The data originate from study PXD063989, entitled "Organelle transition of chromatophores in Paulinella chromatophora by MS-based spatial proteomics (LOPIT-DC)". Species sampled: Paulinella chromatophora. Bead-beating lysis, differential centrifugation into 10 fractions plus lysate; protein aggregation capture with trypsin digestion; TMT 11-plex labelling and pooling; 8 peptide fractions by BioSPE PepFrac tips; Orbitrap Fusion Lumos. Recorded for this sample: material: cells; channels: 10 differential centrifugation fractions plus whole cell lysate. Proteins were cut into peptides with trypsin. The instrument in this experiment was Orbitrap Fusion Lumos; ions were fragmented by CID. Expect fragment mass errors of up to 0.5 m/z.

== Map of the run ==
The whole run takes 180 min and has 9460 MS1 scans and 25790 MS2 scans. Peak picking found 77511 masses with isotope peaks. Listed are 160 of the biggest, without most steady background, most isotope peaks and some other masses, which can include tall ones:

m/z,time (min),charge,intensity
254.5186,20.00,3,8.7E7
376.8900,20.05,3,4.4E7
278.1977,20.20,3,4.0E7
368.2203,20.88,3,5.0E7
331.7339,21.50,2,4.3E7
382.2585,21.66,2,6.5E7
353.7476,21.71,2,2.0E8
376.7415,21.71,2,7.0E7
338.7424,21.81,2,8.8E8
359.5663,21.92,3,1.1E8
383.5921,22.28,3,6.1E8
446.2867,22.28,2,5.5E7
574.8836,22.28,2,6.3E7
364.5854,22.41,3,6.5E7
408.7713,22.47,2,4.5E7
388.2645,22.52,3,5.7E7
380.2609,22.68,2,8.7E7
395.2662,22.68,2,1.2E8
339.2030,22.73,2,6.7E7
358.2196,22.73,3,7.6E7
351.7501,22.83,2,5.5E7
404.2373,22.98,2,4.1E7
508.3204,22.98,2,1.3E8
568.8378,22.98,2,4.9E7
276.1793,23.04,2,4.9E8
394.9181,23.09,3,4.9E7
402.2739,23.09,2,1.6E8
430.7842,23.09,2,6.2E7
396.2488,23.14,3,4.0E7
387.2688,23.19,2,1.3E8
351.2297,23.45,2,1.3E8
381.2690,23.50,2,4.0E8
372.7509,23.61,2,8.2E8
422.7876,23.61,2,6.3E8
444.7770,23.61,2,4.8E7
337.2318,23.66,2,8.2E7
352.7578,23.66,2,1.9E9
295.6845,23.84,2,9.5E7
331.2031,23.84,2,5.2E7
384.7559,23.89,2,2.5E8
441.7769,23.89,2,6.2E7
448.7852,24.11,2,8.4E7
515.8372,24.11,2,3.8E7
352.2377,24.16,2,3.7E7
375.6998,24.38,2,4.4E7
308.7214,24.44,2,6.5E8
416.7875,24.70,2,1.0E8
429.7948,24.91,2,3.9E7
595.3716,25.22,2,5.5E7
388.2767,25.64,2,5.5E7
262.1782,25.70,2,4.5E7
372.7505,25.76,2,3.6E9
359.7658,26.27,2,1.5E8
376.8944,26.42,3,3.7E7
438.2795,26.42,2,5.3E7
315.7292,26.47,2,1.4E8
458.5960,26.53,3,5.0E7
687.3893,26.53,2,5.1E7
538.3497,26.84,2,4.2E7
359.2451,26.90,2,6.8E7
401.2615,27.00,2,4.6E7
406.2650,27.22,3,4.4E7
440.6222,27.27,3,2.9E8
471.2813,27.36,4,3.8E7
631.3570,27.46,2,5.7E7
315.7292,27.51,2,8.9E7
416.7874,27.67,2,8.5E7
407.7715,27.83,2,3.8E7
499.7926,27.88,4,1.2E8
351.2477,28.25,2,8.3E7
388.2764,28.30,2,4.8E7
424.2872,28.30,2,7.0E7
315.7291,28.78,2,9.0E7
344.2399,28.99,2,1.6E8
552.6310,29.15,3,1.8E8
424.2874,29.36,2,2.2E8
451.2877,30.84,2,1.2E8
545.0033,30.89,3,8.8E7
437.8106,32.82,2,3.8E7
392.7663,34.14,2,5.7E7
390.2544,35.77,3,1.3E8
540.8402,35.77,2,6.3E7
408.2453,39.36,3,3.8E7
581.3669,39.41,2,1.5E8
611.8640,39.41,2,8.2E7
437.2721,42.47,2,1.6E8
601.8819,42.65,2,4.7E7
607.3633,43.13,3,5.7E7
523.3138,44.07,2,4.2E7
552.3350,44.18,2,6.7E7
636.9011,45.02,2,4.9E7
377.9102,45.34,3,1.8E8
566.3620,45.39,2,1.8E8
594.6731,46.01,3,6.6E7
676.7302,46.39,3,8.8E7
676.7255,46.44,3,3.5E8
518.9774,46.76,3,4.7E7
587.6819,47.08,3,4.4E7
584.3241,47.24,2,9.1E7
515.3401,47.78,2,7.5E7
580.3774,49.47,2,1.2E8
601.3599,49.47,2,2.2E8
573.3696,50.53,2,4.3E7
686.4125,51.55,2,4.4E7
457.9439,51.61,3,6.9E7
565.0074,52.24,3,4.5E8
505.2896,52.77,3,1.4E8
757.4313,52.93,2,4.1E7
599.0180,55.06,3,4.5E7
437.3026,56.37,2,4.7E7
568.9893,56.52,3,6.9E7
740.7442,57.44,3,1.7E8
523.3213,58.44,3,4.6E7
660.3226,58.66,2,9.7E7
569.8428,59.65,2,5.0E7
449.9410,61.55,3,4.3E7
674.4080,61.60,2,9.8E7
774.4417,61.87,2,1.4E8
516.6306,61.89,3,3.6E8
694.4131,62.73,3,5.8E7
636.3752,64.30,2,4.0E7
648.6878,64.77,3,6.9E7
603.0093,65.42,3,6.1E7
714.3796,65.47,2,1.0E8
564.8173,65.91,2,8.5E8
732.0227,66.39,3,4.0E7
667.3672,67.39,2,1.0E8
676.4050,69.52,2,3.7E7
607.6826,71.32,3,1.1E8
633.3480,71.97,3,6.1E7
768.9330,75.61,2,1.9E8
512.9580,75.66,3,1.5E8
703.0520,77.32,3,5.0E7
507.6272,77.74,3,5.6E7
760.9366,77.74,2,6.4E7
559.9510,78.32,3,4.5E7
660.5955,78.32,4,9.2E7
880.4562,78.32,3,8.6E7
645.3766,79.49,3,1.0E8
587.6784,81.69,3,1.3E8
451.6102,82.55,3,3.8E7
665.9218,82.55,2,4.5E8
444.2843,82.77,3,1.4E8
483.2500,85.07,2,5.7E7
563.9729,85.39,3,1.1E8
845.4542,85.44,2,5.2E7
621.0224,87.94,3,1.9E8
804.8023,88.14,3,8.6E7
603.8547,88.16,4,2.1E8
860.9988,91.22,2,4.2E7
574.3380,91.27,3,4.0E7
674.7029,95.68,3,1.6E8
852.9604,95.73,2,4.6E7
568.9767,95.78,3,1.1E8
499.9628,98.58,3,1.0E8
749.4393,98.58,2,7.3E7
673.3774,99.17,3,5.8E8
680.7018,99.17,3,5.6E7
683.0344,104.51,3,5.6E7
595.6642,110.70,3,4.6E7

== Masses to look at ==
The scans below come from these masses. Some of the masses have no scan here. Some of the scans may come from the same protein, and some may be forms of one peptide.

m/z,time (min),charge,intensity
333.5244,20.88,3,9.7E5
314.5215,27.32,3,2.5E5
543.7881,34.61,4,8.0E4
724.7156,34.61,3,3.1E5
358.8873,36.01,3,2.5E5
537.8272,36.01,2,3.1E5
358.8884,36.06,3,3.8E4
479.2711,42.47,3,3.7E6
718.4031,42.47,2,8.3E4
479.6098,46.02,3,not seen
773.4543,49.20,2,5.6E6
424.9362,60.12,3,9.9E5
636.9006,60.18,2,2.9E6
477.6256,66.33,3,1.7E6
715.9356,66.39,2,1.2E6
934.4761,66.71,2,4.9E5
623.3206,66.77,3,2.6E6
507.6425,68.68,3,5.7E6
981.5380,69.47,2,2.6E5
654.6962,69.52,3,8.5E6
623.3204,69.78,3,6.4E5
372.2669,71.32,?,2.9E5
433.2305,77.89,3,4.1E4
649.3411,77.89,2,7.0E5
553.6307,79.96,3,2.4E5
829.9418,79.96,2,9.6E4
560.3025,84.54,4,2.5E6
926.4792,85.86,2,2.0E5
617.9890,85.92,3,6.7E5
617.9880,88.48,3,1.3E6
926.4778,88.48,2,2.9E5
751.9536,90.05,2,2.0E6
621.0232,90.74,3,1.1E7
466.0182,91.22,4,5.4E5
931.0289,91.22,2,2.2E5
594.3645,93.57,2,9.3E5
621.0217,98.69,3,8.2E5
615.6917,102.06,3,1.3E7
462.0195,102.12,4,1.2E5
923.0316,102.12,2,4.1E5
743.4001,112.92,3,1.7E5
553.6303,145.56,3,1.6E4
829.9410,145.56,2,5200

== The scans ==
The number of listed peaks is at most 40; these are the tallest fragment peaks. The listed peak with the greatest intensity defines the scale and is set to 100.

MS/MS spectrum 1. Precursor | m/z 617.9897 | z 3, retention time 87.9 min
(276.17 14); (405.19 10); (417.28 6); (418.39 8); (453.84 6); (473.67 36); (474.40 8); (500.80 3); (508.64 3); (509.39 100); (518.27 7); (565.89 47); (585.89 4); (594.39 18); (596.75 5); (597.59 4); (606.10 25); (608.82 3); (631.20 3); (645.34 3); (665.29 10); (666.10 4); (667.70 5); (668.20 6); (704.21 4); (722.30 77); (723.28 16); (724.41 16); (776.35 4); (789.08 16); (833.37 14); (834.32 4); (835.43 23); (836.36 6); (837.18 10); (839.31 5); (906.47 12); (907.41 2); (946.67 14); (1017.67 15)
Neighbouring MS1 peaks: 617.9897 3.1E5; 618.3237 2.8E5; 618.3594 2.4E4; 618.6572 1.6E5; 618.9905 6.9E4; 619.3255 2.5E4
Annotation:
* 276.17 = y2+
* 405.19 = y3+
* 418.39 = y7++
* 453.84 = y8++
* 473.67 = b7++
* 509.39 = b8++
* 518.27 = y4+
* 565.89 = b9++
* 594.39 = b10++
* 645.34 = b4+
* 665.29 = y5+
* 666.10 = y5+ M+1
* 722.30 = y6+
* 723.28 = y6+ M+1
* 724.41 = b12++
* 789.08 = b13++
* 833.37 = b6+
* 834.32 = b6+ M+1
* 835.43 = y7+
* 836.36 = y7+ M+1
* 839.31 = b14++
* 906.47 = y8+
* 907.41 = y8+ M+1
Candidates, best first:
- [+229.1629]-ANETMGIALGM[+15.9949]IETR: 0.99

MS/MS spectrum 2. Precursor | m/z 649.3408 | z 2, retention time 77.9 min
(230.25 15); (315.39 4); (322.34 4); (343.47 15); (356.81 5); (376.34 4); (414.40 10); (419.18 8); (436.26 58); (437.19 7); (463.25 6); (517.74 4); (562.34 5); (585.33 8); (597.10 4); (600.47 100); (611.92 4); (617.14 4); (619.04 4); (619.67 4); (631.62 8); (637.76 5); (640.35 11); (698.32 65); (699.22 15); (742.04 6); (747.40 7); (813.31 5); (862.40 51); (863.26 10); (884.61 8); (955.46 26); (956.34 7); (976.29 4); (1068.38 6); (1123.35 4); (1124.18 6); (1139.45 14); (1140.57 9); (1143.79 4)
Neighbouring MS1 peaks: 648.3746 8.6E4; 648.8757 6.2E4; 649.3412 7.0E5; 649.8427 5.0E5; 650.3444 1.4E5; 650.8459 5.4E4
Annotation:
* 315.39 = a1+
* 322.34 = y2+
* 343.47 = b1+
* 414.40 = b2+
* 419.18 = y3-NH3+
* 436.26 = y3+
* 437.19 = y3+ M+1
* 600.47 = b4+
* 640.35 = parent-H2O++
* 698.32 = y5+
* 699.22 = y5+ M+1
* 747.40 = b5+
* 813.31 = y6+
* 862.40 = b6+
* 863.26 = b6+ M+1
* 884.61 = y7+
* 955.46 = y8+
* 956.34 = y8+ M+1
Candidates, best first:
- [+229.1629]-IAADFDNFR: 0.99

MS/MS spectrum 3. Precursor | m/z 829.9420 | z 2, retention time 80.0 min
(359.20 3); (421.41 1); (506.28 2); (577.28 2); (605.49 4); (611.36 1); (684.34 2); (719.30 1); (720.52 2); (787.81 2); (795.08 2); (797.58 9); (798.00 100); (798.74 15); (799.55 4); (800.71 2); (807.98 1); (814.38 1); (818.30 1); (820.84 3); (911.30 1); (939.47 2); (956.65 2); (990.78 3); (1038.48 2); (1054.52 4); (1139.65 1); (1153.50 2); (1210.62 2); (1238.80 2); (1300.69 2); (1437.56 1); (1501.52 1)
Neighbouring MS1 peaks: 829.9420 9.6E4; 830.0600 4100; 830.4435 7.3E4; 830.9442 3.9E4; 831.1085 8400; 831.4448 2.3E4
Annotation:
* 359.20 = b1+
* 506.28 = b2+
* 605.49 = b3+
* 820.84 = parent-H2O++
* 939.47 = b7+
* 1038.48 = b8+
* 1054.52 = y10+
* 1139.65 = b9+
* 1153.50 = y11+
* 1300.69 = y12+
Candidates, best first:
- [+229.1629]-EFVGGGYVTVM[+15.9949]VR: 0.90

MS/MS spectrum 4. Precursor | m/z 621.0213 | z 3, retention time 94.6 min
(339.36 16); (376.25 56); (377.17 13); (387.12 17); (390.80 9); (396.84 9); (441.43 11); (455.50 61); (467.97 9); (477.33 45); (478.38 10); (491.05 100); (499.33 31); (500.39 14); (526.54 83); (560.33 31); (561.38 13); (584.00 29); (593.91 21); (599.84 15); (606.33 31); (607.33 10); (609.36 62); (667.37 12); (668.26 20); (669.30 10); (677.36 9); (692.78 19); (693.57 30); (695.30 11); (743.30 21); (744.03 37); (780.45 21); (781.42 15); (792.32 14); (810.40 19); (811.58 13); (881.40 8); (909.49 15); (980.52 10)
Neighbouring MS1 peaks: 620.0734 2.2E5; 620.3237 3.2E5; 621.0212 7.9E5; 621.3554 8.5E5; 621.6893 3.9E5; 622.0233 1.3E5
Annotation:
* 376.25 = y1+
* 377.17 = y1+ M+1
* 441.43 = y6++
* 455.50 = b7++
* 477.33 = y2+
* 478.38 = y2+ M+1
* 491.05 = b8++
* 499.33 = b3+
* 500.39 = b3+ M+1
* 526.54 = b9++
* 584.00 = b10++
* 606.33 = y3-H2O+
* 667.37 = b5+
* 677.36 = y4-H2O+
* 692.78 = b12++
* 695.30 = y4+
* 743.30 = b13++
* 780.45 = b6+
* 810.40 = y5+
* 811.58 = y5+ M+1
* 881.40 = y6+
* 909.49 = b7+
* 980.52 = b8+
Candidates, best first:
- [+229.1629]-GLVPAIEAADAM[+15.9949]TK[+229.1629]: 0.99

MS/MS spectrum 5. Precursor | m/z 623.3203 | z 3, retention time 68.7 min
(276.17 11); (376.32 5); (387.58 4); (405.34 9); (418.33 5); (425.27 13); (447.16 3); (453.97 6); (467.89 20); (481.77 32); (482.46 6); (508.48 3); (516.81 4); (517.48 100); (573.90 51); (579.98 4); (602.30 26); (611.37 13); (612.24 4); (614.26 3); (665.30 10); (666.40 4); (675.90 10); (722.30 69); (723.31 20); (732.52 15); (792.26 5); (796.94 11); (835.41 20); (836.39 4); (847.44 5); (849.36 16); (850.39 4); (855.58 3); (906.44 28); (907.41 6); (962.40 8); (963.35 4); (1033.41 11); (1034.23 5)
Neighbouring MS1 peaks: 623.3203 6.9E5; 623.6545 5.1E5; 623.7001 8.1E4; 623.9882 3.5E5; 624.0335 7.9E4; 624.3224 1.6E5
Relative to scan 1, the neutral mass is about 15.99 Da heavier. The peaks in common include that scan's y2+, y3+, y5+, y6+, y7+, y7++, y8+ and y8++. Shifted by that mass, divided by the ion's charge: scan 1's b6+ to 849.36, b7++ to 481.77, b8++ to 517.48, b9++ to 573.90, b10++ to 602.30.
Annotation:
* 276.17 = y2+
* 405.34 = y3+
* 418.33 = y7++
* 425.27 = b6++
* 453.97 = y8++
* 481.77 = b7++
* 517.48 = b8++
* 573.90 = b9++
* 602.30 = b10++
* 665.30 = y5+
* 666.40 = y5+ M+1
* 675.90 = b11++
* 722.30 = y6+
* 723.31 = y6+ M+1
* 732.52 = b12++
* 792.26 = b5+
* 796.94 = b13++
* 835.41 = y7+
* 836.39 = y7+ M+1
* 847.44 = b14++
* 849.36 = b6+
* 850.39 = b6+ M+1
* 906.44 = y8+
* 907.41 = y8+ M+1
* 962.40 = b7+
* 963.35 = b7+ M+1
* 1033.41 = b8+
* 1034.23 = b8+ M+1
Candidates, best first:
- [+229.1629]-ANETM[+15.9949]GIALGM[+15.9949]IETR: 0.99

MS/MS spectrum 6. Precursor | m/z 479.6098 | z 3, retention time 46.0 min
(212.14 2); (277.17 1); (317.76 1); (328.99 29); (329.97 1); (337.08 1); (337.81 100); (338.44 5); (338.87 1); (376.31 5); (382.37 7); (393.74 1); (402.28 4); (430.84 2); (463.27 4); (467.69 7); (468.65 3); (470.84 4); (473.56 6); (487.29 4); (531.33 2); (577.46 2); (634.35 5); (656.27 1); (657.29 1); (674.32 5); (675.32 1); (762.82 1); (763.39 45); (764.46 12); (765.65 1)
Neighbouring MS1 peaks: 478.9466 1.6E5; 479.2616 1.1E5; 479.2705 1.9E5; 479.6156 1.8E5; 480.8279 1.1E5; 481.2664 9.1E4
Annotation:
* 328.99 = y4-H2O++ or y4-NH3++
* 337.81 = y4++
* 376.31 = y1+
* 382.37 = b5++
* 402.28 = y5++
* 430.84 = b6++
* 463.27 = y2+
* 473.56 = parent-H2O+++
* 487.29 = b3+
* 634.35 = b4+
* 674.32 = y4+
* 675.32 = y4+ M+1
* 763.39 = b5+
* 764.46 = b5+ M+1
Candidates, best first:
- [+229.1629]-GTVFEPNSK[+229.1629]: 0.99

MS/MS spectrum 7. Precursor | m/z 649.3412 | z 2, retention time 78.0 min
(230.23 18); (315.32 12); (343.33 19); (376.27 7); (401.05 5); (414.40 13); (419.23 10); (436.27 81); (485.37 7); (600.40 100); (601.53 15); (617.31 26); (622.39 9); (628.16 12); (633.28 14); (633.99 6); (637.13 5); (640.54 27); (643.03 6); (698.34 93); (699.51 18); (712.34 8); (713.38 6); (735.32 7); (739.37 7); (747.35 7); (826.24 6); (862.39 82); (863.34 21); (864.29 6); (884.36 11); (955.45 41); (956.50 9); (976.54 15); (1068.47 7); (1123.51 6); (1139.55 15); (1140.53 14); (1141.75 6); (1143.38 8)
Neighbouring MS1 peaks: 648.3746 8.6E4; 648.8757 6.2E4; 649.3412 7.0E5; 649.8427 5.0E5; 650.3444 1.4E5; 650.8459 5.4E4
Same precursor as scan 2 and at about the same time. Recurring here: that scan's b2+, b4+, b5+, b6+, y3+, y5+, y7+ and y8+.
Annotation:
* 315.32 = a1+
* 343.33 = b1+
* 414.40 = b2+
* 419.23 = y3-NH3+
* 436.27 = y3+
* 485.37 = b3+
* 600.40 = b4+
* 601.53 = b4+ M+1
* 640.54 = parent-H2O++
* 698.34 = y5+
* 699.51 = y5+ M+1
* 747.35 = b5+
* 862.39 = b6+
* 863.34 = b6+ M+1
* 884.36 = y7+
* 955.45 = y8+
* 956.50 = y8+ M+1
* 976.54 = b7+
* 1123.51 = b8+
Candidates, best first:
- [+229.1629]-IAADFDNFR: 0.99

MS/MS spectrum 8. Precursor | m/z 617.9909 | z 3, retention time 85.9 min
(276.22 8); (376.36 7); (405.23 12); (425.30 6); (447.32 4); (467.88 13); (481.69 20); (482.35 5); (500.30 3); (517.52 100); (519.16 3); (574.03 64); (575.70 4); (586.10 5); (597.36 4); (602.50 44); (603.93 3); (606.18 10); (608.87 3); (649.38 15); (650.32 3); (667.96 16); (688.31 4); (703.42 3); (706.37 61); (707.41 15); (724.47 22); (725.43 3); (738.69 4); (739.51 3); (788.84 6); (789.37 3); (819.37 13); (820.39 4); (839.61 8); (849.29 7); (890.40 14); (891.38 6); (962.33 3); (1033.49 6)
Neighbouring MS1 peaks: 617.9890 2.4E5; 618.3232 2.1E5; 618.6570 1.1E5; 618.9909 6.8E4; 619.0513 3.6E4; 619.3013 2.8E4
The same precursor as scan 1, but 2 min earlier. A modification may sit on another residue here, which would move the fragments between the two sites. Recurring here: that scan's b12++, b13++, b14++, y2+ and y3+.
Annotation:
* 276.22 = y2+
* 405.23 = y3+
* 481.69 = b7++
* 500.30 = y4-H2O+
* 517.52 = b8++
* 574.03 = b9++
* 602.50 = b10++
* 649.38 = y5+
* 650.32 = y5+ M+1
* 667.96 = b11++
* 688.31 = y6-H2O+
* 706.37 = y6+
* 707.41 = y6+ M+1
* 724.47 = b12++
* 788.84 = b13++
* 819.37 = y7+
* 820.39 = y7+ M+1
* 839.61 = b14++
* 849.29 = b6+
* 890.40 = y8+
* 891.38 = y8+ M+1
* 962.33 = b7+
* 1033.49 = b8+
Candidates, best first:
- [+229.1629]-ANETM[+15.9949]GIALGMIETR: 0.99

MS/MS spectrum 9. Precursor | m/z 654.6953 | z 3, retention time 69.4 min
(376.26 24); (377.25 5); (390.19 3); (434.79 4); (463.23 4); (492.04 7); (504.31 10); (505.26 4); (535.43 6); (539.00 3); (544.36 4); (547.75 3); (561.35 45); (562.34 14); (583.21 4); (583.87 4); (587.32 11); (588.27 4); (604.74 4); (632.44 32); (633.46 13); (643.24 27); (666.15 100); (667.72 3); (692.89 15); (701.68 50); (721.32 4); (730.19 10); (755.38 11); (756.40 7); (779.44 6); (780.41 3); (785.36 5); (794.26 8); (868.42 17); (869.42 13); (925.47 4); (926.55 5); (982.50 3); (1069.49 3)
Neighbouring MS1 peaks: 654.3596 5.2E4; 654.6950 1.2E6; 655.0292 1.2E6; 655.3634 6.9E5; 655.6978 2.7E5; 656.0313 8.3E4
Annotation:
* 376.26 = y1+
* 377.25 = y1+ M+1
* 390.19 = y5++
* 463.23 = b7++
* 504.31 = y2+
* 505.26 = y2+ M+1
* 535.43 = b9++
* 544.36 = y3-NH3+
* 547.75 = y9++
* 561.35 = y3+
* 562.34 = y3+ M+1
* 587.32 = b3+
* 588.27 = b3+ M+1
* 632.44 = y4+
* 633.46 = y4+ M+1
* 666.15 = b11++
* 701.68 = b12++
* 730.19 = b13++
* 755.38 = b5+
* 756.40 = b5+ M+1
* 779.44 = y5+
* 780.41 = y5+ M+1
* 868.42 = b6+
* 925.47 = b7+
* 982.50 = b8+
* 1069.49 = b9+
Candidates, best first:
- [+229.1629]-EVEPALGGSNFAGQK[+229.1629]: 0.99

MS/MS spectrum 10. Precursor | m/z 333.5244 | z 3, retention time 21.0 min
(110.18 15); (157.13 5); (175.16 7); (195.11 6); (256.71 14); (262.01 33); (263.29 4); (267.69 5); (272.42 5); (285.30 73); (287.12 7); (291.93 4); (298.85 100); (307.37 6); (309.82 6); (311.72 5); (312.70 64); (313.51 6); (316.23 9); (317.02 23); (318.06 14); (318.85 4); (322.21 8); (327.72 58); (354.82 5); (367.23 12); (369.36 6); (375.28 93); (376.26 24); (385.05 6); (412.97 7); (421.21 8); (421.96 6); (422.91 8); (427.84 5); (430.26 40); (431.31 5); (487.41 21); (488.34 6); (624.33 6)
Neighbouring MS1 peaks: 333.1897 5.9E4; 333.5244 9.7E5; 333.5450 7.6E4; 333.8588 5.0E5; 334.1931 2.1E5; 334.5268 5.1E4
Annotation:
* 110.18 = H immonium
* 157.13 = y1-H2O+
* 175.16 = y1+
* 256.71 = y4++
* 262.01 = y2+
* 285.30 = y5++
* 312.70 = b4++
* 327.72 = parent-H2O+++
* 369.36 = b5++
* 375.28 = y3+
* 376.26 = y3+ M+1
* 412.97 = b6++
* 430.26 = b2+
* 431.31 = b2+ M+1
* 487.41 = b3+
* 488.34 = b3+ M+1
* 624.33 = b4+
Candidates, best first:
- [+229.1629]-AEGHLSR: 0.80

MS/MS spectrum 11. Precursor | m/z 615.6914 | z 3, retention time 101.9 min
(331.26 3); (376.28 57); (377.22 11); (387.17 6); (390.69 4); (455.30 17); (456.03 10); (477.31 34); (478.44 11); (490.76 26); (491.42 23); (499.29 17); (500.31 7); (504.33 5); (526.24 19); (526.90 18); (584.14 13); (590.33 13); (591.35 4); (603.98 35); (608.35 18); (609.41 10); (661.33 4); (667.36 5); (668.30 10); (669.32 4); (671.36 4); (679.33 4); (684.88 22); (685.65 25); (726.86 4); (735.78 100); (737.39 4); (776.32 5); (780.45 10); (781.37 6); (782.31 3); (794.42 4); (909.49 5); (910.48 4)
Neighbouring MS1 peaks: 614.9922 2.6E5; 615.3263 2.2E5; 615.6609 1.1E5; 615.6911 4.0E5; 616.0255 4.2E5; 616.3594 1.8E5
Relative to scan 4, the neutral mass is about 15.99 Da lighter. The peaks in common include that scan's b5+, b7+, b7++, b8++, b9++, b10++, y1+ and y2+. Shifted by that mass, divided by the ion's charge: scan 4's b12++ to 684.88, b13++ to 735.78, y4+ to 679.33, y5+ to 794.42.
Annotation:
* 376.28 = y1+
* 377.22 = y1+ M+1
* 455.30 = b7++
* 477.31 = y2+
* 478.44 = y2+ M+1
* 490.76 = b8++
* 499.29 = b3+
* 500.31 = b3+ M+1
* 526.24 = b9++
* 584.14 = b10++
* 608.35 = y3+
* 661.33 = y4-H2O+
* 667.36 = b5+
* 679.33 = y4+
* 684.88 = b12++
* 735.78 = b13++
* 776.32 = y5-H2O+
* 794.42 = y5+
* 909.49 = b7+
Candidates, best first:
- [+229.1629]-GLVPAIEAADAMTK[+229.1629]: 0.99

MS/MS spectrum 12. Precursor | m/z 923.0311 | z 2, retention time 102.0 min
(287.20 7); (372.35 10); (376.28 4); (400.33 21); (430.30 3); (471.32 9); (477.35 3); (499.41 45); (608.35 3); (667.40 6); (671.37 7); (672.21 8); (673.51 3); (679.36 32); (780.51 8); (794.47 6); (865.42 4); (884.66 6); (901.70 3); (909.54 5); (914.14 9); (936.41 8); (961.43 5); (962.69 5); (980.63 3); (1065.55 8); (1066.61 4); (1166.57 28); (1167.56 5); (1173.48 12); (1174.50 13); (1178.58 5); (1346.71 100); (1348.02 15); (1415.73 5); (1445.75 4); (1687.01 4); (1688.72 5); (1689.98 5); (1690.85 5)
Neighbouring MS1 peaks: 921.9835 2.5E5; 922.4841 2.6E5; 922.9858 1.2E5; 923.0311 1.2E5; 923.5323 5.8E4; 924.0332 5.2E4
The same neutral mass as scan 11, in a different charge state and at about the same time. Shared peaks include that scan's b3+, b5+, b7+, y1+, y2+, y3+, y4+ and y5+.
Annotation:
* 287.20 = b1+
* 372.35 = a2+
* 376.28 = y1+
* 400.33 = b2+
* 471.32 = a3+
* 477.35 = y2+
* 499.41 = b3+
* 608.35 = y3+
* 667.40 = b5+
* 679.36 = y4+
* 780.51 = b6+
* 794.47 = y5+
* 865.42 = y6+
* 909.54 = b7+
* 914.14 = parent-H2O++
* 936.41 = y7+
* 962.69 = b8-H2O+
* 980.63 = b8+
* 1065.55 = y8+
* 1066.61 = y8+ M+1
* 1166.57 = b10+
* 1167.56 = b10+ M+1
* 1178.58 = y9+
* 1346.71 = y11+
* 1445.75 = y12+
Candidates, best first:
- [+229.1629]-GLVPAIEAADAMTK[+229.1629]: 0.99

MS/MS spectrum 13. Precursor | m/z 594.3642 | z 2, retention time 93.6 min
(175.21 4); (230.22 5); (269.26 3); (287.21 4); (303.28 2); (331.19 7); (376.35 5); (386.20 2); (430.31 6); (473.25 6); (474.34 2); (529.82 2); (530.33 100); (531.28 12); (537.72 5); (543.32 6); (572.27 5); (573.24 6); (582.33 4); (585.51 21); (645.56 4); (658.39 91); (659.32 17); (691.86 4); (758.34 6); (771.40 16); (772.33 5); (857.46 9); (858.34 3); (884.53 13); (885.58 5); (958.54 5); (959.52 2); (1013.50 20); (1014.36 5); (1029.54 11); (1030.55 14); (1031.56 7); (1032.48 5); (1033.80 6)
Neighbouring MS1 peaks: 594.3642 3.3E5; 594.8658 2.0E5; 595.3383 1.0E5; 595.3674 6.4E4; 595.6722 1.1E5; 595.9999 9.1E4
Annotation:
* 175.21 = y1+
* 303.28 = a1+
* 331.19 = b1+
* 430.31 = b2+
* 530.33 = y4+
* 531.28 = y4+ M+1
* 543.32 = b3+
* 585.51 = parent-H2O++
* 658.39 = b4+
* 659.32 = b4+ M+1
* 758.34 = y6+
* 771.40 = b5+
* 772.33 = b5+ M+1
* 857.46 = y7+
* 858.34 = y7+ M+1
* 884.53 = b6+
* 885.58 = b6+ M+1
* 1013.50 = b7+
* 1014.36 = b7+ M+1
Candidates, best first:
- [+229.1629]-TVIDLLER: 0.99

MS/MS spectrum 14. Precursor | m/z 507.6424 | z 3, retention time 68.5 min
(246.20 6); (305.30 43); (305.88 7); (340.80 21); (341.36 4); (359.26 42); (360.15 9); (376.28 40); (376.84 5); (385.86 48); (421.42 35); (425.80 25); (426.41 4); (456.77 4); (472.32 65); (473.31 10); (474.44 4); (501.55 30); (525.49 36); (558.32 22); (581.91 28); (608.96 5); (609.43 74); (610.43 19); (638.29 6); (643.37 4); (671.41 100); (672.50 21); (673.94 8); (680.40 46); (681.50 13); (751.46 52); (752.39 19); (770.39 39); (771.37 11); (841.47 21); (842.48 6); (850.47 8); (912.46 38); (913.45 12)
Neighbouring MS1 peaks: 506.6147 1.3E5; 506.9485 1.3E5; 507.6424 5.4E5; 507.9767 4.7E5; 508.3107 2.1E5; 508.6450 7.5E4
Annotation:
* 246.20 = y2+
* 305.30 = y5++
* 340.80 = y6++
* 359.26 = y3+
* 360.15 = y3+ M+1
* 376.28 = y7++
* 385.86 = b6++
* 421.42 = b7++
* 425.80 = y8++
* 456.77 = b8++
* 472.32 = y4+
* 501.55 = parent-H2O+++
* 525.49 = b9++
* 558.32 = b4+
* 581.91 = b10++
* 609.43 = y5+
* 610.43 = y5+ M+1
* 638.29 = b11++
* 643.37 = a5+
* 671.41 = b5+
* 672.50 = b5+ M+1
* 673.94 = b12++
* 680.40 = y6+
* 681.50 = y6+ M+1
* 751.46 = y7+
* 752.39 = y7+ M+1
* 770.39 = b6+
* 771.37 = b6+ M+1
* 841.47 = b7+
* 842.48 = b7+ M+1
* 850.47 = y8+
* 912.46 = b8+
* 913.45 = b8+ M+1
Candidates, best first:
- [+229.1629]-VGDGLVAAHIIAR: 0.99

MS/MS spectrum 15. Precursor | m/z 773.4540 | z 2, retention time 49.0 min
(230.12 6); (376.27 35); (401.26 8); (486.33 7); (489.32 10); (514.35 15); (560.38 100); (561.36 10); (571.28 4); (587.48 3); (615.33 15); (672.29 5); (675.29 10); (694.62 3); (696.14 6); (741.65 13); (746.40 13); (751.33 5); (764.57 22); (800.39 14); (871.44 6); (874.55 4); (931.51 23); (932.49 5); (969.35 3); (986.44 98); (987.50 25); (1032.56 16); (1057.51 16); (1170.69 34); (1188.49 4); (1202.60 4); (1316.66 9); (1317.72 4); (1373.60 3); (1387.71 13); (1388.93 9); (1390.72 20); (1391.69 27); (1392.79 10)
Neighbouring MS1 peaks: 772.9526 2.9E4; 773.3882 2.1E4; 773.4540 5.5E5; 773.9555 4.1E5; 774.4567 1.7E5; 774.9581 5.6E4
Annotation:
* 376.27 = y1+
* 401.26 = b3+
* 486.33 = a4+
* 489.32 = y2+
* 514.35 = b4+
* 560.38 = y3+
* 561.36 = y3+ M+1
* 587.48 = a5+
* 615.33 = b5+
* 672.29 = b6+
* 675.29 = y4+
* 746.40 = y5+
* 764.57 = parent-H2O++
* 800.39 = b7+
* 871.44 = b8+
* 874.55 = y6+
* 931.51 = y7+
* 932.49 = y7+ M+1
* 969.35 = b9-NH3+
* 986.44 = b9+
* 987.50 = b9+ M+1
* 1032.56 = y8+
* 1057.51 = b10+
* 1170.69 = b11+
* 1202.60 = y10+
Candidates, best first:
- [+229.1629]-GGGLTGQADAIK[+229.1629]: 0.99

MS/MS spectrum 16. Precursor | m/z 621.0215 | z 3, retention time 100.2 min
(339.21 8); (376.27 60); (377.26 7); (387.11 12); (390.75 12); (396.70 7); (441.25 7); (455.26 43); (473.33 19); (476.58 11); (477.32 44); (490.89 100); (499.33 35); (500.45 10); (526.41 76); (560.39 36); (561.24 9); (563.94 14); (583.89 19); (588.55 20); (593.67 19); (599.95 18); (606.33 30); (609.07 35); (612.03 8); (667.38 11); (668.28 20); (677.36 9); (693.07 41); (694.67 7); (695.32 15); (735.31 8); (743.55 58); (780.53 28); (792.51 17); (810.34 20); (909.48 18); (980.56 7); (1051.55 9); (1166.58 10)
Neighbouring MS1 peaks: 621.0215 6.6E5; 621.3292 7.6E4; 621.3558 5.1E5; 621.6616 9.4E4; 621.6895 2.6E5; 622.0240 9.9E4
The same precursor as scan 4, but 6 min later. Shared peaks include that scan's b10++, b12++, b13++, y1+, y2+, y4+, y5+ and y6++.
Annotation:
* 339.21 = y4-H2O++
* 376.27 = y1+
* 377.26 = y1+ M+1
* 390.75 = b6++
* 396.70 = y5-H2O++
* 441.25 = y6++
* 455.26 = b7++
* 476.58 = y7++
* 477.32 = y2+
* 490.89 = b8++
* 499.33 = b3+
* 500.45 = b3+ M+1
* 526.41 = b9++
* 583.89 = b10++
* 606.33 = y3-H2O+
* 667.38 = b5+
* 677.36 = y4-H2O+
* 693.07 = b12++
* 695.32 = y4+
* 743.55 = b13++
* 780.53 = b6+
* 810.34 = y5+
* 909.48 = b7+
* 980.56 = b8+
* 1051.55 = b9+
* 1166.58 = b10+
Candidates, best first:
- [+229.1629]-GLVPAIEAADAM[+15.9949]TK[+229.1629]: 0.99

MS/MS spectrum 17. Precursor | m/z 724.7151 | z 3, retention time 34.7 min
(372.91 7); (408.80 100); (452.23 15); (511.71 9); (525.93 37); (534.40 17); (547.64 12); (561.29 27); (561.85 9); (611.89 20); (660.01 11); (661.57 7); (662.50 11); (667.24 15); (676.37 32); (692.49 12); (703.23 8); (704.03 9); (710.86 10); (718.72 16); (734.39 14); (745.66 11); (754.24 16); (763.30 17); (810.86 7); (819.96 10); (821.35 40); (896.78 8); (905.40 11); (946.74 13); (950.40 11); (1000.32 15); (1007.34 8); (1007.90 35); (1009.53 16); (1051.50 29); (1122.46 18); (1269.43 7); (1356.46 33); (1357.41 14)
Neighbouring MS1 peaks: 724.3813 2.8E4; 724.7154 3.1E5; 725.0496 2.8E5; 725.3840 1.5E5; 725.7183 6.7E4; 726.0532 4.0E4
Annotation:
* 408.80 = b3++
* 452.23 = b4++
* 525.93 = b5++
* 534.40 = y5+
* 561.29 = b6++
* 561.85 = y11++
* 611.89 = b7++
* 667.24 = b8-H2O++
* 676.37 = b8++
* 710.86 = b9-H2O++
* 718.72 = parent-H2O+++
* 734.39 = y7+
* 763.30 = b10++
* 810.86 = b11-H2O++
* 819.96 = b11++
* 821.35 = y8+
* 905.40 = b13++
* 950.40 = y9+
* 1051.50 = y10+
* 1122.46 = y11+
* 1269.43 = y12+
* 1356.46 = y13+
* 1357.41 = y13+ M+1
Candidates, best first:
- [+229.1629]-K[+229.1629]NDSFATESSIGNTSR: 0.99

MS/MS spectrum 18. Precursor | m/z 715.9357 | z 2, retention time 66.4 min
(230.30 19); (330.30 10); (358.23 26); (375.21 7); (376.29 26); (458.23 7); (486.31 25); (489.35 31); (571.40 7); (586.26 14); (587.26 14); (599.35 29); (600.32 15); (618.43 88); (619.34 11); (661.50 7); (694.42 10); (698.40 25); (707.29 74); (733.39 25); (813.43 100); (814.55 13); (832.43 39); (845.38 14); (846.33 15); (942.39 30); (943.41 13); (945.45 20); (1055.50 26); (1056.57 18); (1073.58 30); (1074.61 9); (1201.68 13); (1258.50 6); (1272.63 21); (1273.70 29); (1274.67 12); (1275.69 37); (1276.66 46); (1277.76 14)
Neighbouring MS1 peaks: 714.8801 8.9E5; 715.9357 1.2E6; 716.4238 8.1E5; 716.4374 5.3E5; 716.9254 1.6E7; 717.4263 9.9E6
Annotation:
* 330.30 = a1+
* 358.23 = b1+
* 376.29 = y1+
* 458.23 = a2+
* 486.31 = b2+
* 489.35 = y2+
* 571.40 = a3+
* 599.35 = b3+
* 618.43 = y3+
* 619.34 = y3+ M+1
* 698.40 = b4+
* 707.29 = parent-H2O++
* 733.39 = y4+
* 813.43 = b5+
* 814.55 = b5+ M+1
* 832.43 = y5+
* 942.39 = b6+
* 943.41 = b6+ M+1
* 945.45 = y6+
* 1055.50 = b7+
* 1073.58 = y7+
* 1074.61 = y7+ M+1
Candidates, best first:
- [+229.1629]-QQIVDELK[+229.1629]: 0.99

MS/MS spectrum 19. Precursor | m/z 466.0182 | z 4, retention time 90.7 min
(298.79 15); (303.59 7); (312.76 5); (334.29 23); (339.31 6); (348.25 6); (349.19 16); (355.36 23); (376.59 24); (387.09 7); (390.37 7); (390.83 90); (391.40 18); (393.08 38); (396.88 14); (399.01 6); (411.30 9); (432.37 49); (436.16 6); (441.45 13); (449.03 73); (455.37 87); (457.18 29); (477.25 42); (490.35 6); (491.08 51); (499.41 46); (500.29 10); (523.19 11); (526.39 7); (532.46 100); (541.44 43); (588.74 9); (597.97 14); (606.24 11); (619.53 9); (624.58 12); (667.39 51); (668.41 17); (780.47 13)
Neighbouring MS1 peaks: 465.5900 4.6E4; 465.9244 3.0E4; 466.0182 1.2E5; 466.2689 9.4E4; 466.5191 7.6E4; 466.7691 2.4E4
The same neutral mass as scan 16, at another charge, but 10 min earlier. The peaks in common include scan 16's b3+, b5+, b6+, b7++, b8++, b9++, y2+ and y6++.
Annotation:
* 312.76 = y3++
* 348.25 = y4++
* 441.45 = y6++
* 455.37 = b7++
* 477.25 = y2+
* 491.08 = b8++
* 499.41 = b3+
* 500.29 = b3+ M+1
* 526.39 = b9++
* 541.44 = y8++
* 597.97 = y9++
* 619.53 = b11++
* 624.58 = y3+ or y10-H2O++
* 667.39 = b5+
* 668.41 = b5+ M+1
* 780.47 = b6+
Candidates, best first:
- [+229.1629]-GLVPAIEAADAM[+15.9949]TK[+229.1629]: 0.99

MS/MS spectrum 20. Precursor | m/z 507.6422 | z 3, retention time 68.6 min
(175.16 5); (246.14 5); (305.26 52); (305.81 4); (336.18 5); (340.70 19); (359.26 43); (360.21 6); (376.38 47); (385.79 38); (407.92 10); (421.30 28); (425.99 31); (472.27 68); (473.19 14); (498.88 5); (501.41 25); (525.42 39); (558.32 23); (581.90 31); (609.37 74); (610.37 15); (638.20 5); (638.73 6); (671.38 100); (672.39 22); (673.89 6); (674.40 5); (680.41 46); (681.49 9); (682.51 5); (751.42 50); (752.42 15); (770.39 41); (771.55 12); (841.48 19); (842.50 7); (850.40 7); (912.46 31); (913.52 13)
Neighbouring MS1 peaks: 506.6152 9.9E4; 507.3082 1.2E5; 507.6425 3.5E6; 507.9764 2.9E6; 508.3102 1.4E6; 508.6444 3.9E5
Same precursor as scan 14 and at about the same time. The peaks in common include that scan's y5+, y5++, y6+, y6++, y7+, y7++, y8+ and y8++.
Annotation:
* 175.16 = y1+
* 246.14 = y2+
* 305.26 = y5++
* 336.18 = b5++
* 340.70 = y6++
* 359.26 = y3+
* 360.21 = y3+ M+1
* 376.38 = y7++
* 385.79 = b6++
* 421.30 = b7++
* 425.99 = y8++
* 472.27 = y4+
* 473.19 = y4+ M+1
* 501.41 = b3+
* 525.42 = b9++
* 558.32 = b4+
* 581.90 = b10++
* 609.37 = y5+
* 610.37 = y5+ M+1
* 671.38 = b5+
* 672.39 = b5+ M+1
* 673.89 = b12++
* 680.41 = y6+
* 681.49 = y6+ M+1
* 751.42 = y7+
* 752.42 = y7+ M+1
* 770.39 = b6+
* 771.55 = b6+ M+1
* 841.48 = b7+
* 842.50 = b7+ M+1
* 850.40 = y8+
* 912.46 = b8+
* 913.52 = b8+ M+1
Candidates, best first:
- [+229.1629]-VGDGLVAAHIIAR: 0.99

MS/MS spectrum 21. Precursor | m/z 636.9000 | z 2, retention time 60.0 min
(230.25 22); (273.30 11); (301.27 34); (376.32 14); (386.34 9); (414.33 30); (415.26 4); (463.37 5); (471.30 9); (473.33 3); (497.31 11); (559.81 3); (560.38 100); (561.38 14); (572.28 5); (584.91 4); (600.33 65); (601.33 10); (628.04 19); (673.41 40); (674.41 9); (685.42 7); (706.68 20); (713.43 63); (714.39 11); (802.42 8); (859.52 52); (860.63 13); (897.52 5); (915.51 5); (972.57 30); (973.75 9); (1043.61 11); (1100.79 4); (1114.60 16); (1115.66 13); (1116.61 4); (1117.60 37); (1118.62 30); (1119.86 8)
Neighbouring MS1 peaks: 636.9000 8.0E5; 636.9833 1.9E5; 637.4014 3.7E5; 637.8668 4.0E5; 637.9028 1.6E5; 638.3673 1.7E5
Annotation:
* 273.30 = a1+
* 301.27 = b1+
* 376.32 = y1+
* 386.34 = a2+
* 414.33 = b2+
* 415.26 = b2+ M+1
* 463.37 = y2+
* 471.30 = b3+
* 560.38 = y3+
* 561.38 = y3+ M+1
* 572.28 = a4+
* 600.33 = b4+
* 601.33 = b4+ M+1
* 628.04 = parent-H2O++
* 673.41 = y4+
* 674.41 = y4+ M+1
* 685.42 = a5+
* 713.43 = b5+
* 714.39 = b5+ M+1
* 802.42 = y5+
* 859.52 = y6+
* 860.63 = y6+ M+1
* 897.52 = b7+
* 972.57 = y7+
* 973.75 = y7+ M+1
Candidates, best first:
- [+229.1629]-AIGELPSK[+229.1629]: 0.99

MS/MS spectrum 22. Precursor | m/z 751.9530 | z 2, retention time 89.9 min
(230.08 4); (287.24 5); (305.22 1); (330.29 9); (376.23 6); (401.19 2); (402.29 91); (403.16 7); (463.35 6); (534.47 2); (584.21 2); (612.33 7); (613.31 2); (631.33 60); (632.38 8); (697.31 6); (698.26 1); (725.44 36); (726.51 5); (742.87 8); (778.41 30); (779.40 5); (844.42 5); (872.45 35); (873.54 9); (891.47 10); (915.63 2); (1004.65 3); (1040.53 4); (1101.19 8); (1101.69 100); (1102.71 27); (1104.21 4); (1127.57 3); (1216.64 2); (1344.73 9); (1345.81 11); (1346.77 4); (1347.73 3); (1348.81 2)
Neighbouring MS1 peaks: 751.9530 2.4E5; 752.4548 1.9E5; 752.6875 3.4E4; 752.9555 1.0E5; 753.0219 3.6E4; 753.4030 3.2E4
Annotation:
* 287.24 = b1+
* 376.23 = y1+
* 402.29 = b2+
* 403.16 = b2+ M+1
* 463.35 = y2+
* 534.47 = y3+
* 584.21 = a4+
* 612.33 = b4+
* 631.33 = y4+
* 632.38 = y4+ M+1
* 697.31 = a5+
* 725.44 = b5+
* 726.51 = b5+ M+1
* 742.87 = parent-H2O++
* 778.41 = y5+
* 779.40 = y5+ M+1
* 844.42 = a6+
* 872.45 = b6+
* 891.47 = y6+
* 1004.65 = y7+
* 1040.53 = b8+
* 1101.69 = y8+
* 1102.71 = y8+ M+1
* 1127.57 = b9+
* 1216.64 = y9+
Candidates, best first:
- [+229.1629]-GDPLLFPASK[+229.1629]: 0.99

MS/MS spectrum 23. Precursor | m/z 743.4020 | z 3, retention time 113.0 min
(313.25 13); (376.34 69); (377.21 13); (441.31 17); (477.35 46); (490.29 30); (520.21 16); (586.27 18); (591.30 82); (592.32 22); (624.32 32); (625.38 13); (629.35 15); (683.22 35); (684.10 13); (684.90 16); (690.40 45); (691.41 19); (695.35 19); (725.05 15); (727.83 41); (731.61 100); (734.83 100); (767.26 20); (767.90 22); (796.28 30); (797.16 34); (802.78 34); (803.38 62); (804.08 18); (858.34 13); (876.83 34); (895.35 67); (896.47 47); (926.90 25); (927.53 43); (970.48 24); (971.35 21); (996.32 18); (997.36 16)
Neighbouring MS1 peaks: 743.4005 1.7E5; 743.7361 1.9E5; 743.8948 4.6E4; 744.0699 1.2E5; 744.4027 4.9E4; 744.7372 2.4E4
Annotation:
* 376.34 = y1+
* 377.21 = y1+ M+1
* 477.35 = y2+
* 586.27 = b9++
* 624.32 = y3+
* 625.38 = y3+ M+1
* 629.35 = b10++
* 684.90 = b11-H2O++
* 695.35 = y4+
* 767.26 = b12++
* 803.38 = b13++
* 876.83 = b14++
* 926.90 = b15++ or y15-H2O++
* 970.48 = b7+
Candidates, best first:
- [+229.1629]-QASDLLIEASEM[+15.9949]AFTK[+229.1629]: 0.90

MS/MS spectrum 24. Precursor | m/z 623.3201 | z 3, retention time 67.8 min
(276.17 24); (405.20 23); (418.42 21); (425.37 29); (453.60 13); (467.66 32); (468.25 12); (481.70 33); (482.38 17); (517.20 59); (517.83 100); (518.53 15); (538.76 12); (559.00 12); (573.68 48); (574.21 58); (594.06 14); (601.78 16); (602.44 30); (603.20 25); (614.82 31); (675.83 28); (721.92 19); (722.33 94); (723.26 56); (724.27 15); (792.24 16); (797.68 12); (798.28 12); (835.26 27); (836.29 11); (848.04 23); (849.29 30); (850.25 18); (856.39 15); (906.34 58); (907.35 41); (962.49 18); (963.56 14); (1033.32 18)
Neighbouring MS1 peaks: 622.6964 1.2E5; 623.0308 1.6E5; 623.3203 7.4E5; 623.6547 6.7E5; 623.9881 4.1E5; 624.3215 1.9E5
The same precursor as scan 5. The peaks in common include that scan's b11++, y2+, y3+, y6+, y7+, y7++, y8+ and y8++.
Annotation:
* 276.17 = y2+
* 405.20 = y3+
* 418.42 = y7++
* 453.60 = y8++
* 481.70 = b7++
* 517.20 = b8++
* 538.76 = y10++
* 574.21 = b9++
* 602.44 = b10++
* 675.83 = b11++
* 722.33 = y6+
* 723.26 = y6+ M+1
* 792.24 = b5+
* 835.26 = y7+
* 836.29 = y7+ M+1
* 849.29 = b6+
* 850.25 = b6+ M+1
* 906.34 = y8+
* 907.35 = y8+ M+1
* 962.49 = b7+
* 963.56 = b7+ M+1
* 1033.32 = b8+
Candidates, best first:
- [+229.1629]-ANETM[+15.9949]GIALGM[+15.9949]IETR: 0.99

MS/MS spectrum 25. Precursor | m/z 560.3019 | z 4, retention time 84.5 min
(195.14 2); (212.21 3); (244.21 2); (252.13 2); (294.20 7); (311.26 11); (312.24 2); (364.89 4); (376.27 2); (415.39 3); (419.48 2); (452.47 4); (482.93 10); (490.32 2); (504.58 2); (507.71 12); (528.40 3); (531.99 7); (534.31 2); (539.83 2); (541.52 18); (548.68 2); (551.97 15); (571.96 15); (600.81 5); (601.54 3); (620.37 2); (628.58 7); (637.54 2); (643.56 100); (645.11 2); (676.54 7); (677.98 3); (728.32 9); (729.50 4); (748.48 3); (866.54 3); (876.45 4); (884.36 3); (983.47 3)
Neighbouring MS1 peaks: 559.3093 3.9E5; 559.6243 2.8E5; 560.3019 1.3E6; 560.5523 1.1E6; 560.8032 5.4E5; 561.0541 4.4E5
Annotation:
* 195.14 = b2-NH3+
* 212.21 = b2+
* 294.20 = b3-NH3+
* 311.26 = b3+
* 364.89 = y6++
* 490.32 = b5-NH3+
* 571.96 = y8++
* 628.58 = y9++
* 643.56 = y15+++
* 677.98 = y10++
* 728.32 = y6+
* 729.50 = y6+ M+1
* 884.36 = b8+
* 983.47 = b9+
Candidates, best first:
- NPVPVDFDVLGK[+229.1629]PGHFDR: 0.99

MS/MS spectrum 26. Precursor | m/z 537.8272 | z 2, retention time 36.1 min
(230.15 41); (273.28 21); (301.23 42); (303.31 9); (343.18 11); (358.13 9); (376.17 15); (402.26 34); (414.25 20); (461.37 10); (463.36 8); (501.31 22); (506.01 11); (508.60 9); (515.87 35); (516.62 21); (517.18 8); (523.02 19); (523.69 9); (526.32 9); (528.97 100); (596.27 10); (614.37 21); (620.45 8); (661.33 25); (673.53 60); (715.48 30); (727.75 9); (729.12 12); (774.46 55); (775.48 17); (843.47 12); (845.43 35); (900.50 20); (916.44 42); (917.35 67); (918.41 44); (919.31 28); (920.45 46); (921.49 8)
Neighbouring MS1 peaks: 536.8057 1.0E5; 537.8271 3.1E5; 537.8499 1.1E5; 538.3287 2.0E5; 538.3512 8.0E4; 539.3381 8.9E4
Annotation:
* 273.28 = a1+
* 301.23 = b1+
* 343.18 = y3-NH3+
* 414.25 = b2+
* 501.31 = b3+
* 528.97 = parent-H2O++
* 596.27 = b4-H2O+
* 614.37 = b4+
* 661.33 = y6+
* 715.48 = b5+
* 774.46 = y7+
* 775.48 = y7+ M+1
* 843.47 = b6+
* 900.50 = b7+
Candidates, best first:
- [+229.1629]-ALSITQGR: 0.99

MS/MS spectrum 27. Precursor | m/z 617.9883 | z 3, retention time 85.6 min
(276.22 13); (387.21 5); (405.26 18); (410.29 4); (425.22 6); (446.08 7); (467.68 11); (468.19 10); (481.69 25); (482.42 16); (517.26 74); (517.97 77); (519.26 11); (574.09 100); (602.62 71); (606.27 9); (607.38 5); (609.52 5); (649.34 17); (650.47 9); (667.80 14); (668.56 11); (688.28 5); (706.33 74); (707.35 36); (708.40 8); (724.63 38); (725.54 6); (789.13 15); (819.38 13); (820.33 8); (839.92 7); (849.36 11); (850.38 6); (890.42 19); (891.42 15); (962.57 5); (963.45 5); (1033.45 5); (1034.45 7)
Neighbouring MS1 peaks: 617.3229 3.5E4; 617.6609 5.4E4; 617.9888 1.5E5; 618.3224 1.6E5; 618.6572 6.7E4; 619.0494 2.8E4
The same precursor as scan 1, but 2 min earlier. A modification may sit on another residue here, which would move the fragments between the two sites. The peaks in common include that scan's b12++, b13++, y2+ and y3+.
Annotation:
* 276.22 = y2+
* 405.26 = y3+
* 410.29 = y7++
* 425.22 = b6++
* 481.69 = b7++
* 517.26 = b8++
* 574.09 = b9++
* 602.62 = b10++
* 649.34 = y5+
* 650.47 = y5+ M+1
* 667.80 = b11++
* 688.28 = y6-H2O+
* 706.33 = y6+
* 707.35 = y6+ M+1
* 724.63 = b12++
* 789.13 = b13++
* 819.38 = y7+
* 820.33 = y7+ M+1
* 839.92 = b14++
* 849.36 = b6+
* 850.38 = b6+ M+1
* 890.42 = y8+
* 962.57 = b7+
* 1033.45 = b8+
Candidates, best first:
- [+229.1629]-ANETM[+15.9949]GIALGMIETR: 0.99

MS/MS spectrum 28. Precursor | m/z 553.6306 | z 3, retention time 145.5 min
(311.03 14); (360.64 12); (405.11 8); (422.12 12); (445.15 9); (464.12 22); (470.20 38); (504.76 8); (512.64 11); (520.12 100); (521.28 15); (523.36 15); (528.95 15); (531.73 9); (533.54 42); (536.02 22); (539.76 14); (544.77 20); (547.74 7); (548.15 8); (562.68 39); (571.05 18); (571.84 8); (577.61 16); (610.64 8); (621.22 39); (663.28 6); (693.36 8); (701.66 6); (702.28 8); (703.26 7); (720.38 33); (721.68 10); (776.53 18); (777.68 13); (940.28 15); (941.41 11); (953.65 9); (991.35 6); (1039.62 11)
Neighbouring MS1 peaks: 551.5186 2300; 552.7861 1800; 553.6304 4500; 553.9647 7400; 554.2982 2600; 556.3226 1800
Annotation:
* 311.03 = y5++
* 360.64 = y6++
* 470.20 = b7++
* 520.12 = y4+
* 521.28 = y4+ M+1
* 547.74 = parent-H2O+++
* 577.61 = y11++
* 621.22 = y5+
* 693.36 = b11++
* 720.38 = y6+
* 940.28 = y8+
* 941.41 = y8+ M+1
Candidates, best first:
- [+229.1629]-EFVGGGYVTVM[+15.9949]VR: 0.99

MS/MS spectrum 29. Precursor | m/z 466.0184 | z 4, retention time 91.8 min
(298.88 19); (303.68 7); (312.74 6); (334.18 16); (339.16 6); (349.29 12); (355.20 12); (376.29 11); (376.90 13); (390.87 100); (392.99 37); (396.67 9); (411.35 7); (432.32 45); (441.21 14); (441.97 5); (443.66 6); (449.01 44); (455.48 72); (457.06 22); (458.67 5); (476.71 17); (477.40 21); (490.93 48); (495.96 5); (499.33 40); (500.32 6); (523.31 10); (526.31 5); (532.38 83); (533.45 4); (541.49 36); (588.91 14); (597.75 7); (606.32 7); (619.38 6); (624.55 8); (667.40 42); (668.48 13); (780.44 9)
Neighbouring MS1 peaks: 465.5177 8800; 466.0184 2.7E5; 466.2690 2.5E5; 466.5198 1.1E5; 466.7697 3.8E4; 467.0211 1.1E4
The same precursor as scan 19. Recurring here: scan 19's b8++, b9++, b11++, y2+, y3++, y6++, y8++ and y9++.
Annotation:
* 298.88 = b4++
* 312.74 = y3++
* 334.18 = b5++
* 376.29 = y1+
* 441.21 = y6++
* 455.48 = b7++
* 476.71 = y7++
* 477.40 = y2+
* 490.93 = b8++
* 499.33 = b3+
* 500.32 = b3+ M+1
* 526.31 = b9++
* 541.49 = y8++
* 588.91 = y9-H2O++
* 597.75 = y9++
* 606.32 = y3-H2O+
* 619.38 = b11++
* 667.40 = b5+
* 668.48 = b5+ M+1
* 780.44 = b6+
Candidates, best first:
- [+229.1629]-GLVPAIEAADAM[+15.9949]TK[+229.1629]: 0.99

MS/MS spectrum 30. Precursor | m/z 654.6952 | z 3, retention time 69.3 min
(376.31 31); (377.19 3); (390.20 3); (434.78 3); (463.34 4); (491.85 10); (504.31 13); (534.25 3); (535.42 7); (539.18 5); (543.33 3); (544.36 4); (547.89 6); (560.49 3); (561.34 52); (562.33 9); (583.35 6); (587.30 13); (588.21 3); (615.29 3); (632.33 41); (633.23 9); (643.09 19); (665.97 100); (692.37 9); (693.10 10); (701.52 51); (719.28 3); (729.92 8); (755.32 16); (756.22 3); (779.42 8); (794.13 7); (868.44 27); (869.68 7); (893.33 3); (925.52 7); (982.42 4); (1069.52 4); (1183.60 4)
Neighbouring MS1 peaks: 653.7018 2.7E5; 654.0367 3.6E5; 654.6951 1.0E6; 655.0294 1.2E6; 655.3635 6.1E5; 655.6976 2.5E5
The same precursor as scan 9 and at about the same time. Recurring here: scan 9's b13++, y1+, y2+, y3+, y4+, y5+, y5++ and y9++.
Annotation:
* 376.31 = y1+
* 377.19 = y1+ M+1
* 390.20 = y5++
* 463.34 = b7++
* 491.85 = b8++
* 504.31 = y2+
* 535.42 = b9++
* 543.33 = y3-H2O+
* 544.36 = y3-NH3+
* 547.89 = y9++
* 561.34 = y3+
* 562.33 = y3+ M+1
* 583.35 = b10-H2O++
* 587.30 = b3+
* 588.21 = b3+ M+1
* 615.29 = y4-NH3+
* 632.33 = y4+
* 633.23 = y4+ M+1
* 665.97 = b11++
* 692.37 = b12-H2O++
* 701.52 = b12++
* 729.92 = b13++
* 755.32 = b5+
* 756.22 = b5+ M+1
* 779.42 = y5+
* 868.44 = b6+
* 893.33 = y6+
* 925.52 = b7+
* 982.42 = b8+
* 1069.52 = b9+
* 1183.60 = b10+
Candidates, best first:
- [+229.1629]-EVEPALGGSNFAGQK[+229.1629]: 0.99

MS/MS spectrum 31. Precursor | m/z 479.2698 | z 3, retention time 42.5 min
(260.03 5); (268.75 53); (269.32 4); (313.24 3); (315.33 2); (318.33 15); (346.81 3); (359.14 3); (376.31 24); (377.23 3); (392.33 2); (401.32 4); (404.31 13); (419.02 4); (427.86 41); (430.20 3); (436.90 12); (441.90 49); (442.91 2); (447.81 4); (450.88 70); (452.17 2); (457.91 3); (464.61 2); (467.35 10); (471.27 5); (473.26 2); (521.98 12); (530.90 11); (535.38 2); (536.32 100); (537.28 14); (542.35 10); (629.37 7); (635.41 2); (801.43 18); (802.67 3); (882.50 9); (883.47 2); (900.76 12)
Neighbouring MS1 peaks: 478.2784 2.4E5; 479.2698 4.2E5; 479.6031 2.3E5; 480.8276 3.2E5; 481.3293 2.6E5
Annotation:
* 268.75 = y2++
* 318.33 = y3++
* 346.81 = y4++
* 376.31 = y1+
* 377.23 = y1+ M+1
* 401.32 = b6++
* 404.31 = y5++
* 441.90 = b7-H2O++
* 447.81 = y6++
* 450.88 = b7++
* 471.27 = b2+
* 521.98 = b8-H2O++
* 530.90 = b8++
* 536.32 = y2+
* 537.28 = y2+ M+1
* 542.35 = b3+
* 629.37 = b4+
* 635.41 = y3+
* 801.43 = b6+
* 882.50 = b7-H2O+
Candidates, best first:
- [+229.1629]-LQASN[+0.9840]GVC[+57.0215]K[+229.1629]: 0.98

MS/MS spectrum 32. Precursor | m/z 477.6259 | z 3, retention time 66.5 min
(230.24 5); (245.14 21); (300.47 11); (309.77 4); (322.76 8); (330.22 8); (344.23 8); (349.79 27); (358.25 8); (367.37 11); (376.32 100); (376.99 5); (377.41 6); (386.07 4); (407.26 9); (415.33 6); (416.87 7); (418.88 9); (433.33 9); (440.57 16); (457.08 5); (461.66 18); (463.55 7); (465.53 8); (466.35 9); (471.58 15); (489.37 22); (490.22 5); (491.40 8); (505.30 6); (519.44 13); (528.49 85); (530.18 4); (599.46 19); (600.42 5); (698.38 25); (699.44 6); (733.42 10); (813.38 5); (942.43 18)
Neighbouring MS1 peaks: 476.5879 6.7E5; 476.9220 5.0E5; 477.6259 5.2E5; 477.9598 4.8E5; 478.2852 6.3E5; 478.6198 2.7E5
Same neutral mass as scan 18, in a different charge state and at about the same time. The peaks in common include scan 18's b3+, b4+, b5+, b6+, y1+, y2+ and y4+.
Annotation:
* 245.14 = y2++
* 309.77 = y3++
* 330.22 = a1+
* 349.79 = b4++
* 367.37 = y4++
* 376.32 = y1+
* 407.26 = b5++
* 416.87 = y5++
* 489.37 = y2+
* 490.22 = y2+ M+1
* 519.44 = b7-H2O++
* 528.49 = b7++
* 599.46 = b3+
* 698.38 = b4+
* 699.44 = b4+ M+1
* 733.42 = y4+
* 813.38 = b5+
* 942.43 = b6+
Candidates, best first:
- [+229.1629]-QQIVDELK[+229.1629]: 0.99

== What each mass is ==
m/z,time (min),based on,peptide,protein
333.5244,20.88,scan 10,[+229.1629]-AEGHLSR (uncertain),"rps9, if the peptide is right"
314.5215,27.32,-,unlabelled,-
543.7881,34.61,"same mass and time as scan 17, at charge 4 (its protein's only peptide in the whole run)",[+229.1629]-K[+229.1629]NDSFATESSIGNTSR,tRNA/rRNA methyltransferase (SpoU):RNA methyltransferase TrmH (B1X411) (rests on one peptide)
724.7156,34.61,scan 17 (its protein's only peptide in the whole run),[+229.1629]-K[+229.1629]NDSFATESSIGNTSR,tRNA/rRNA methyltransferase (SpoU):RNA methyltransferase TrmH (B1X411) (rests on one peptide)
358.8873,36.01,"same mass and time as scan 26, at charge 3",[+229.1629]-ALSITQGR,psaA
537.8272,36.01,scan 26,[+229.1629]-ALSITQGR,psaA
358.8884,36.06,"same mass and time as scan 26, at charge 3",[+229.1629]-ALSITQGR,psaA
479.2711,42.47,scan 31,[+229.1629]-LQASN[+0.9840]GVC[+57.0215]K[+229.1629],rplJ
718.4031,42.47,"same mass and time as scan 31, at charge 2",[+229.1629]-LQASN[+0.9840]GVC[+57.0215]K[+229.1629],rplJ
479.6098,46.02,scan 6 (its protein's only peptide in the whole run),[+229.1629]-GTVFEPNSK[+229.1629],proB (rests on one peptide)
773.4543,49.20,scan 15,[+229.1629]-GGGLTGQADAIK[+229.1629],rps9
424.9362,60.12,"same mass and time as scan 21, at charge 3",[+229.1629]-AIGELPSK[+229.1629],rplJ
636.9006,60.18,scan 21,[+229.1629]-AIGELPSK[+229.1629],rplJ
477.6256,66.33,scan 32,[+229.1629]-QQIVDELK[+229.1629],rplJ
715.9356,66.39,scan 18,[+229.1629]-QQIVDELK[+229.1629],rplJ
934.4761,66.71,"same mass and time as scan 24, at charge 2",[+229.1629]-ANETM[+15.9949]GIALGM[+15.9949]IETR,ccmK
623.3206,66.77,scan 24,[+229.1629]-ANETM[+15.9949]GIALGM[+15.9949]IETR,ccmK
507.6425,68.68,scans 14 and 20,[+229.1629]-VGDGLVAAHIIAR,ccmK
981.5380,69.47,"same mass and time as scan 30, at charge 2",[+229.1629]-EVEPALGGSNFAGQK[+229.1629],ccmK
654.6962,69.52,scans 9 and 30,[+229.1629]-EVEPALGGSNFAGQK[+229.1629],ccmK
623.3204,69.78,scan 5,[+229.1629]-ANETM[+15.9949]GIALGM[+15.9949]IETR,ccmK
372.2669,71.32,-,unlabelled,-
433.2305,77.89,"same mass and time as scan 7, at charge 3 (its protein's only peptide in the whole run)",[+229.1629]-IAADFDNFR,grpE (rests on one peptide)
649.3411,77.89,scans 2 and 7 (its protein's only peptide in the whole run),[+229.1629]-IAADFDNFR,grpE (rests on one peptide)
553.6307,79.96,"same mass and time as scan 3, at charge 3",[+229.1629]-EFVGGGYVTVM[+15.9949]VR,ccmK
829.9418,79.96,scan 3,[+229.1629]-EFVGGGYVTVM[+15.9949]VR,ccmK
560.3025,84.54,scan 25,NPVPVDFDVLGK[+229.1629]PGHFDR,psaA
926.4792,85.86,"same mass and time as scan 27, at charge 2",[+229.1629]-ANETM[+15.9949]GIALGMIETR,ccmK
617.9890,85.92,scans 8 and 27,[+229.1629]-ANETM[+15.9949]GIALGMIETR,ccmK
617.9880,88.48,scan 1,[+229.1629]-ANETMGIALGM[+15.9949]IETR,ccmK
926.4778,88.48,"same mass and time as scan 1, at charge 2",[+229.1629]-ANETMGIALGM[+15.9949]IETR,ccmK
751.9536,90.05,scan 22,[+229.1629]-GDPLLFPASK[+229.1629],psaA
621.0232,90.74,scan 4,[+229.1629]-GLVPAIEAADAM[+15.9949]TK[+229.1629],ccmK
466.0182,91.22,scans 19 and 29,[+229.1629]-GLVPAIEAADAM[+15.9949]TK[+229.1629],ccmK
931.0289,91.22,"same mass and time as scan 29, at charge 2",[+229.1629]-GLVPAIEAADAM[+15.9949]TK[+229.1629],ccmK
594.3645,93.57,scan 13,[+229.1629]-TVIDLLER,Radical SAM core domain-containing protein (B1X4W0)
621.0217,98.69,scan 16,[+229.1629]-GLVPAIEAADAM[+15.9949]TK[+229.1629],ccmK
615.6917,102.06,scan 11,[+229.1629]-GLVPAIEAADAMTK[+229.1629],ccmK
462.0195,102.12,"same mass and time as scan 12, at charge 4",[+229.1629]-GLVPAIEAADAMTK[+229.1629],ccmK
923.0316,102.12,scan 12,[+229.1629]-GLVPAIEAADAMTK[+229.1629],ccmK
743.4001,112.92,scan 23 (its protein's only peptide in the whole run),[+229.1629]-QASDLLIEASEM[+15.9949]AFTK[+229.1629],clpP (rests on one peptide)
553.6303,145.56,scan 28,[+229.1629]-EFVGGGYVTVM[+15.9949]VR,ccmK
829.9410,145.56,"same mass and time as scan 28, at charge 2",[+229.1629]-EFVGGGYVTVM[+15.9949]VR,ccmK

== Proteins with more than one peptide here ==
- Scans 1, 3, 4, 5, 8, 9, 11, 12, 14, 16, 19, 20, 24, 27, 28, 29 and 30: 5 peptides of Carboxysome shell peptide (ccmK, A6YIM8, Paulinella chromatophora). These scans cover residues 2-30, 40-52, 72-84 and 88-102 of its 103 residues.
- Scans 18, 21, 31 and 32: 3 peptides of 50S ribosomal protein L10 (rplJ, B1X4C7, Paulinella chromatophora). These scans cover residues 9-16, 45-53 and 126-133 of its 175 residues.
- Scans 22, 25 and 26: 3 peptides of Photosystem I P700 chlorophyll a apoprotein A1 (psaA, B1X4X3, Paulinella chromatophora). These scans cover residues 19-36, 342-351 and 733-740 of its 767 residues.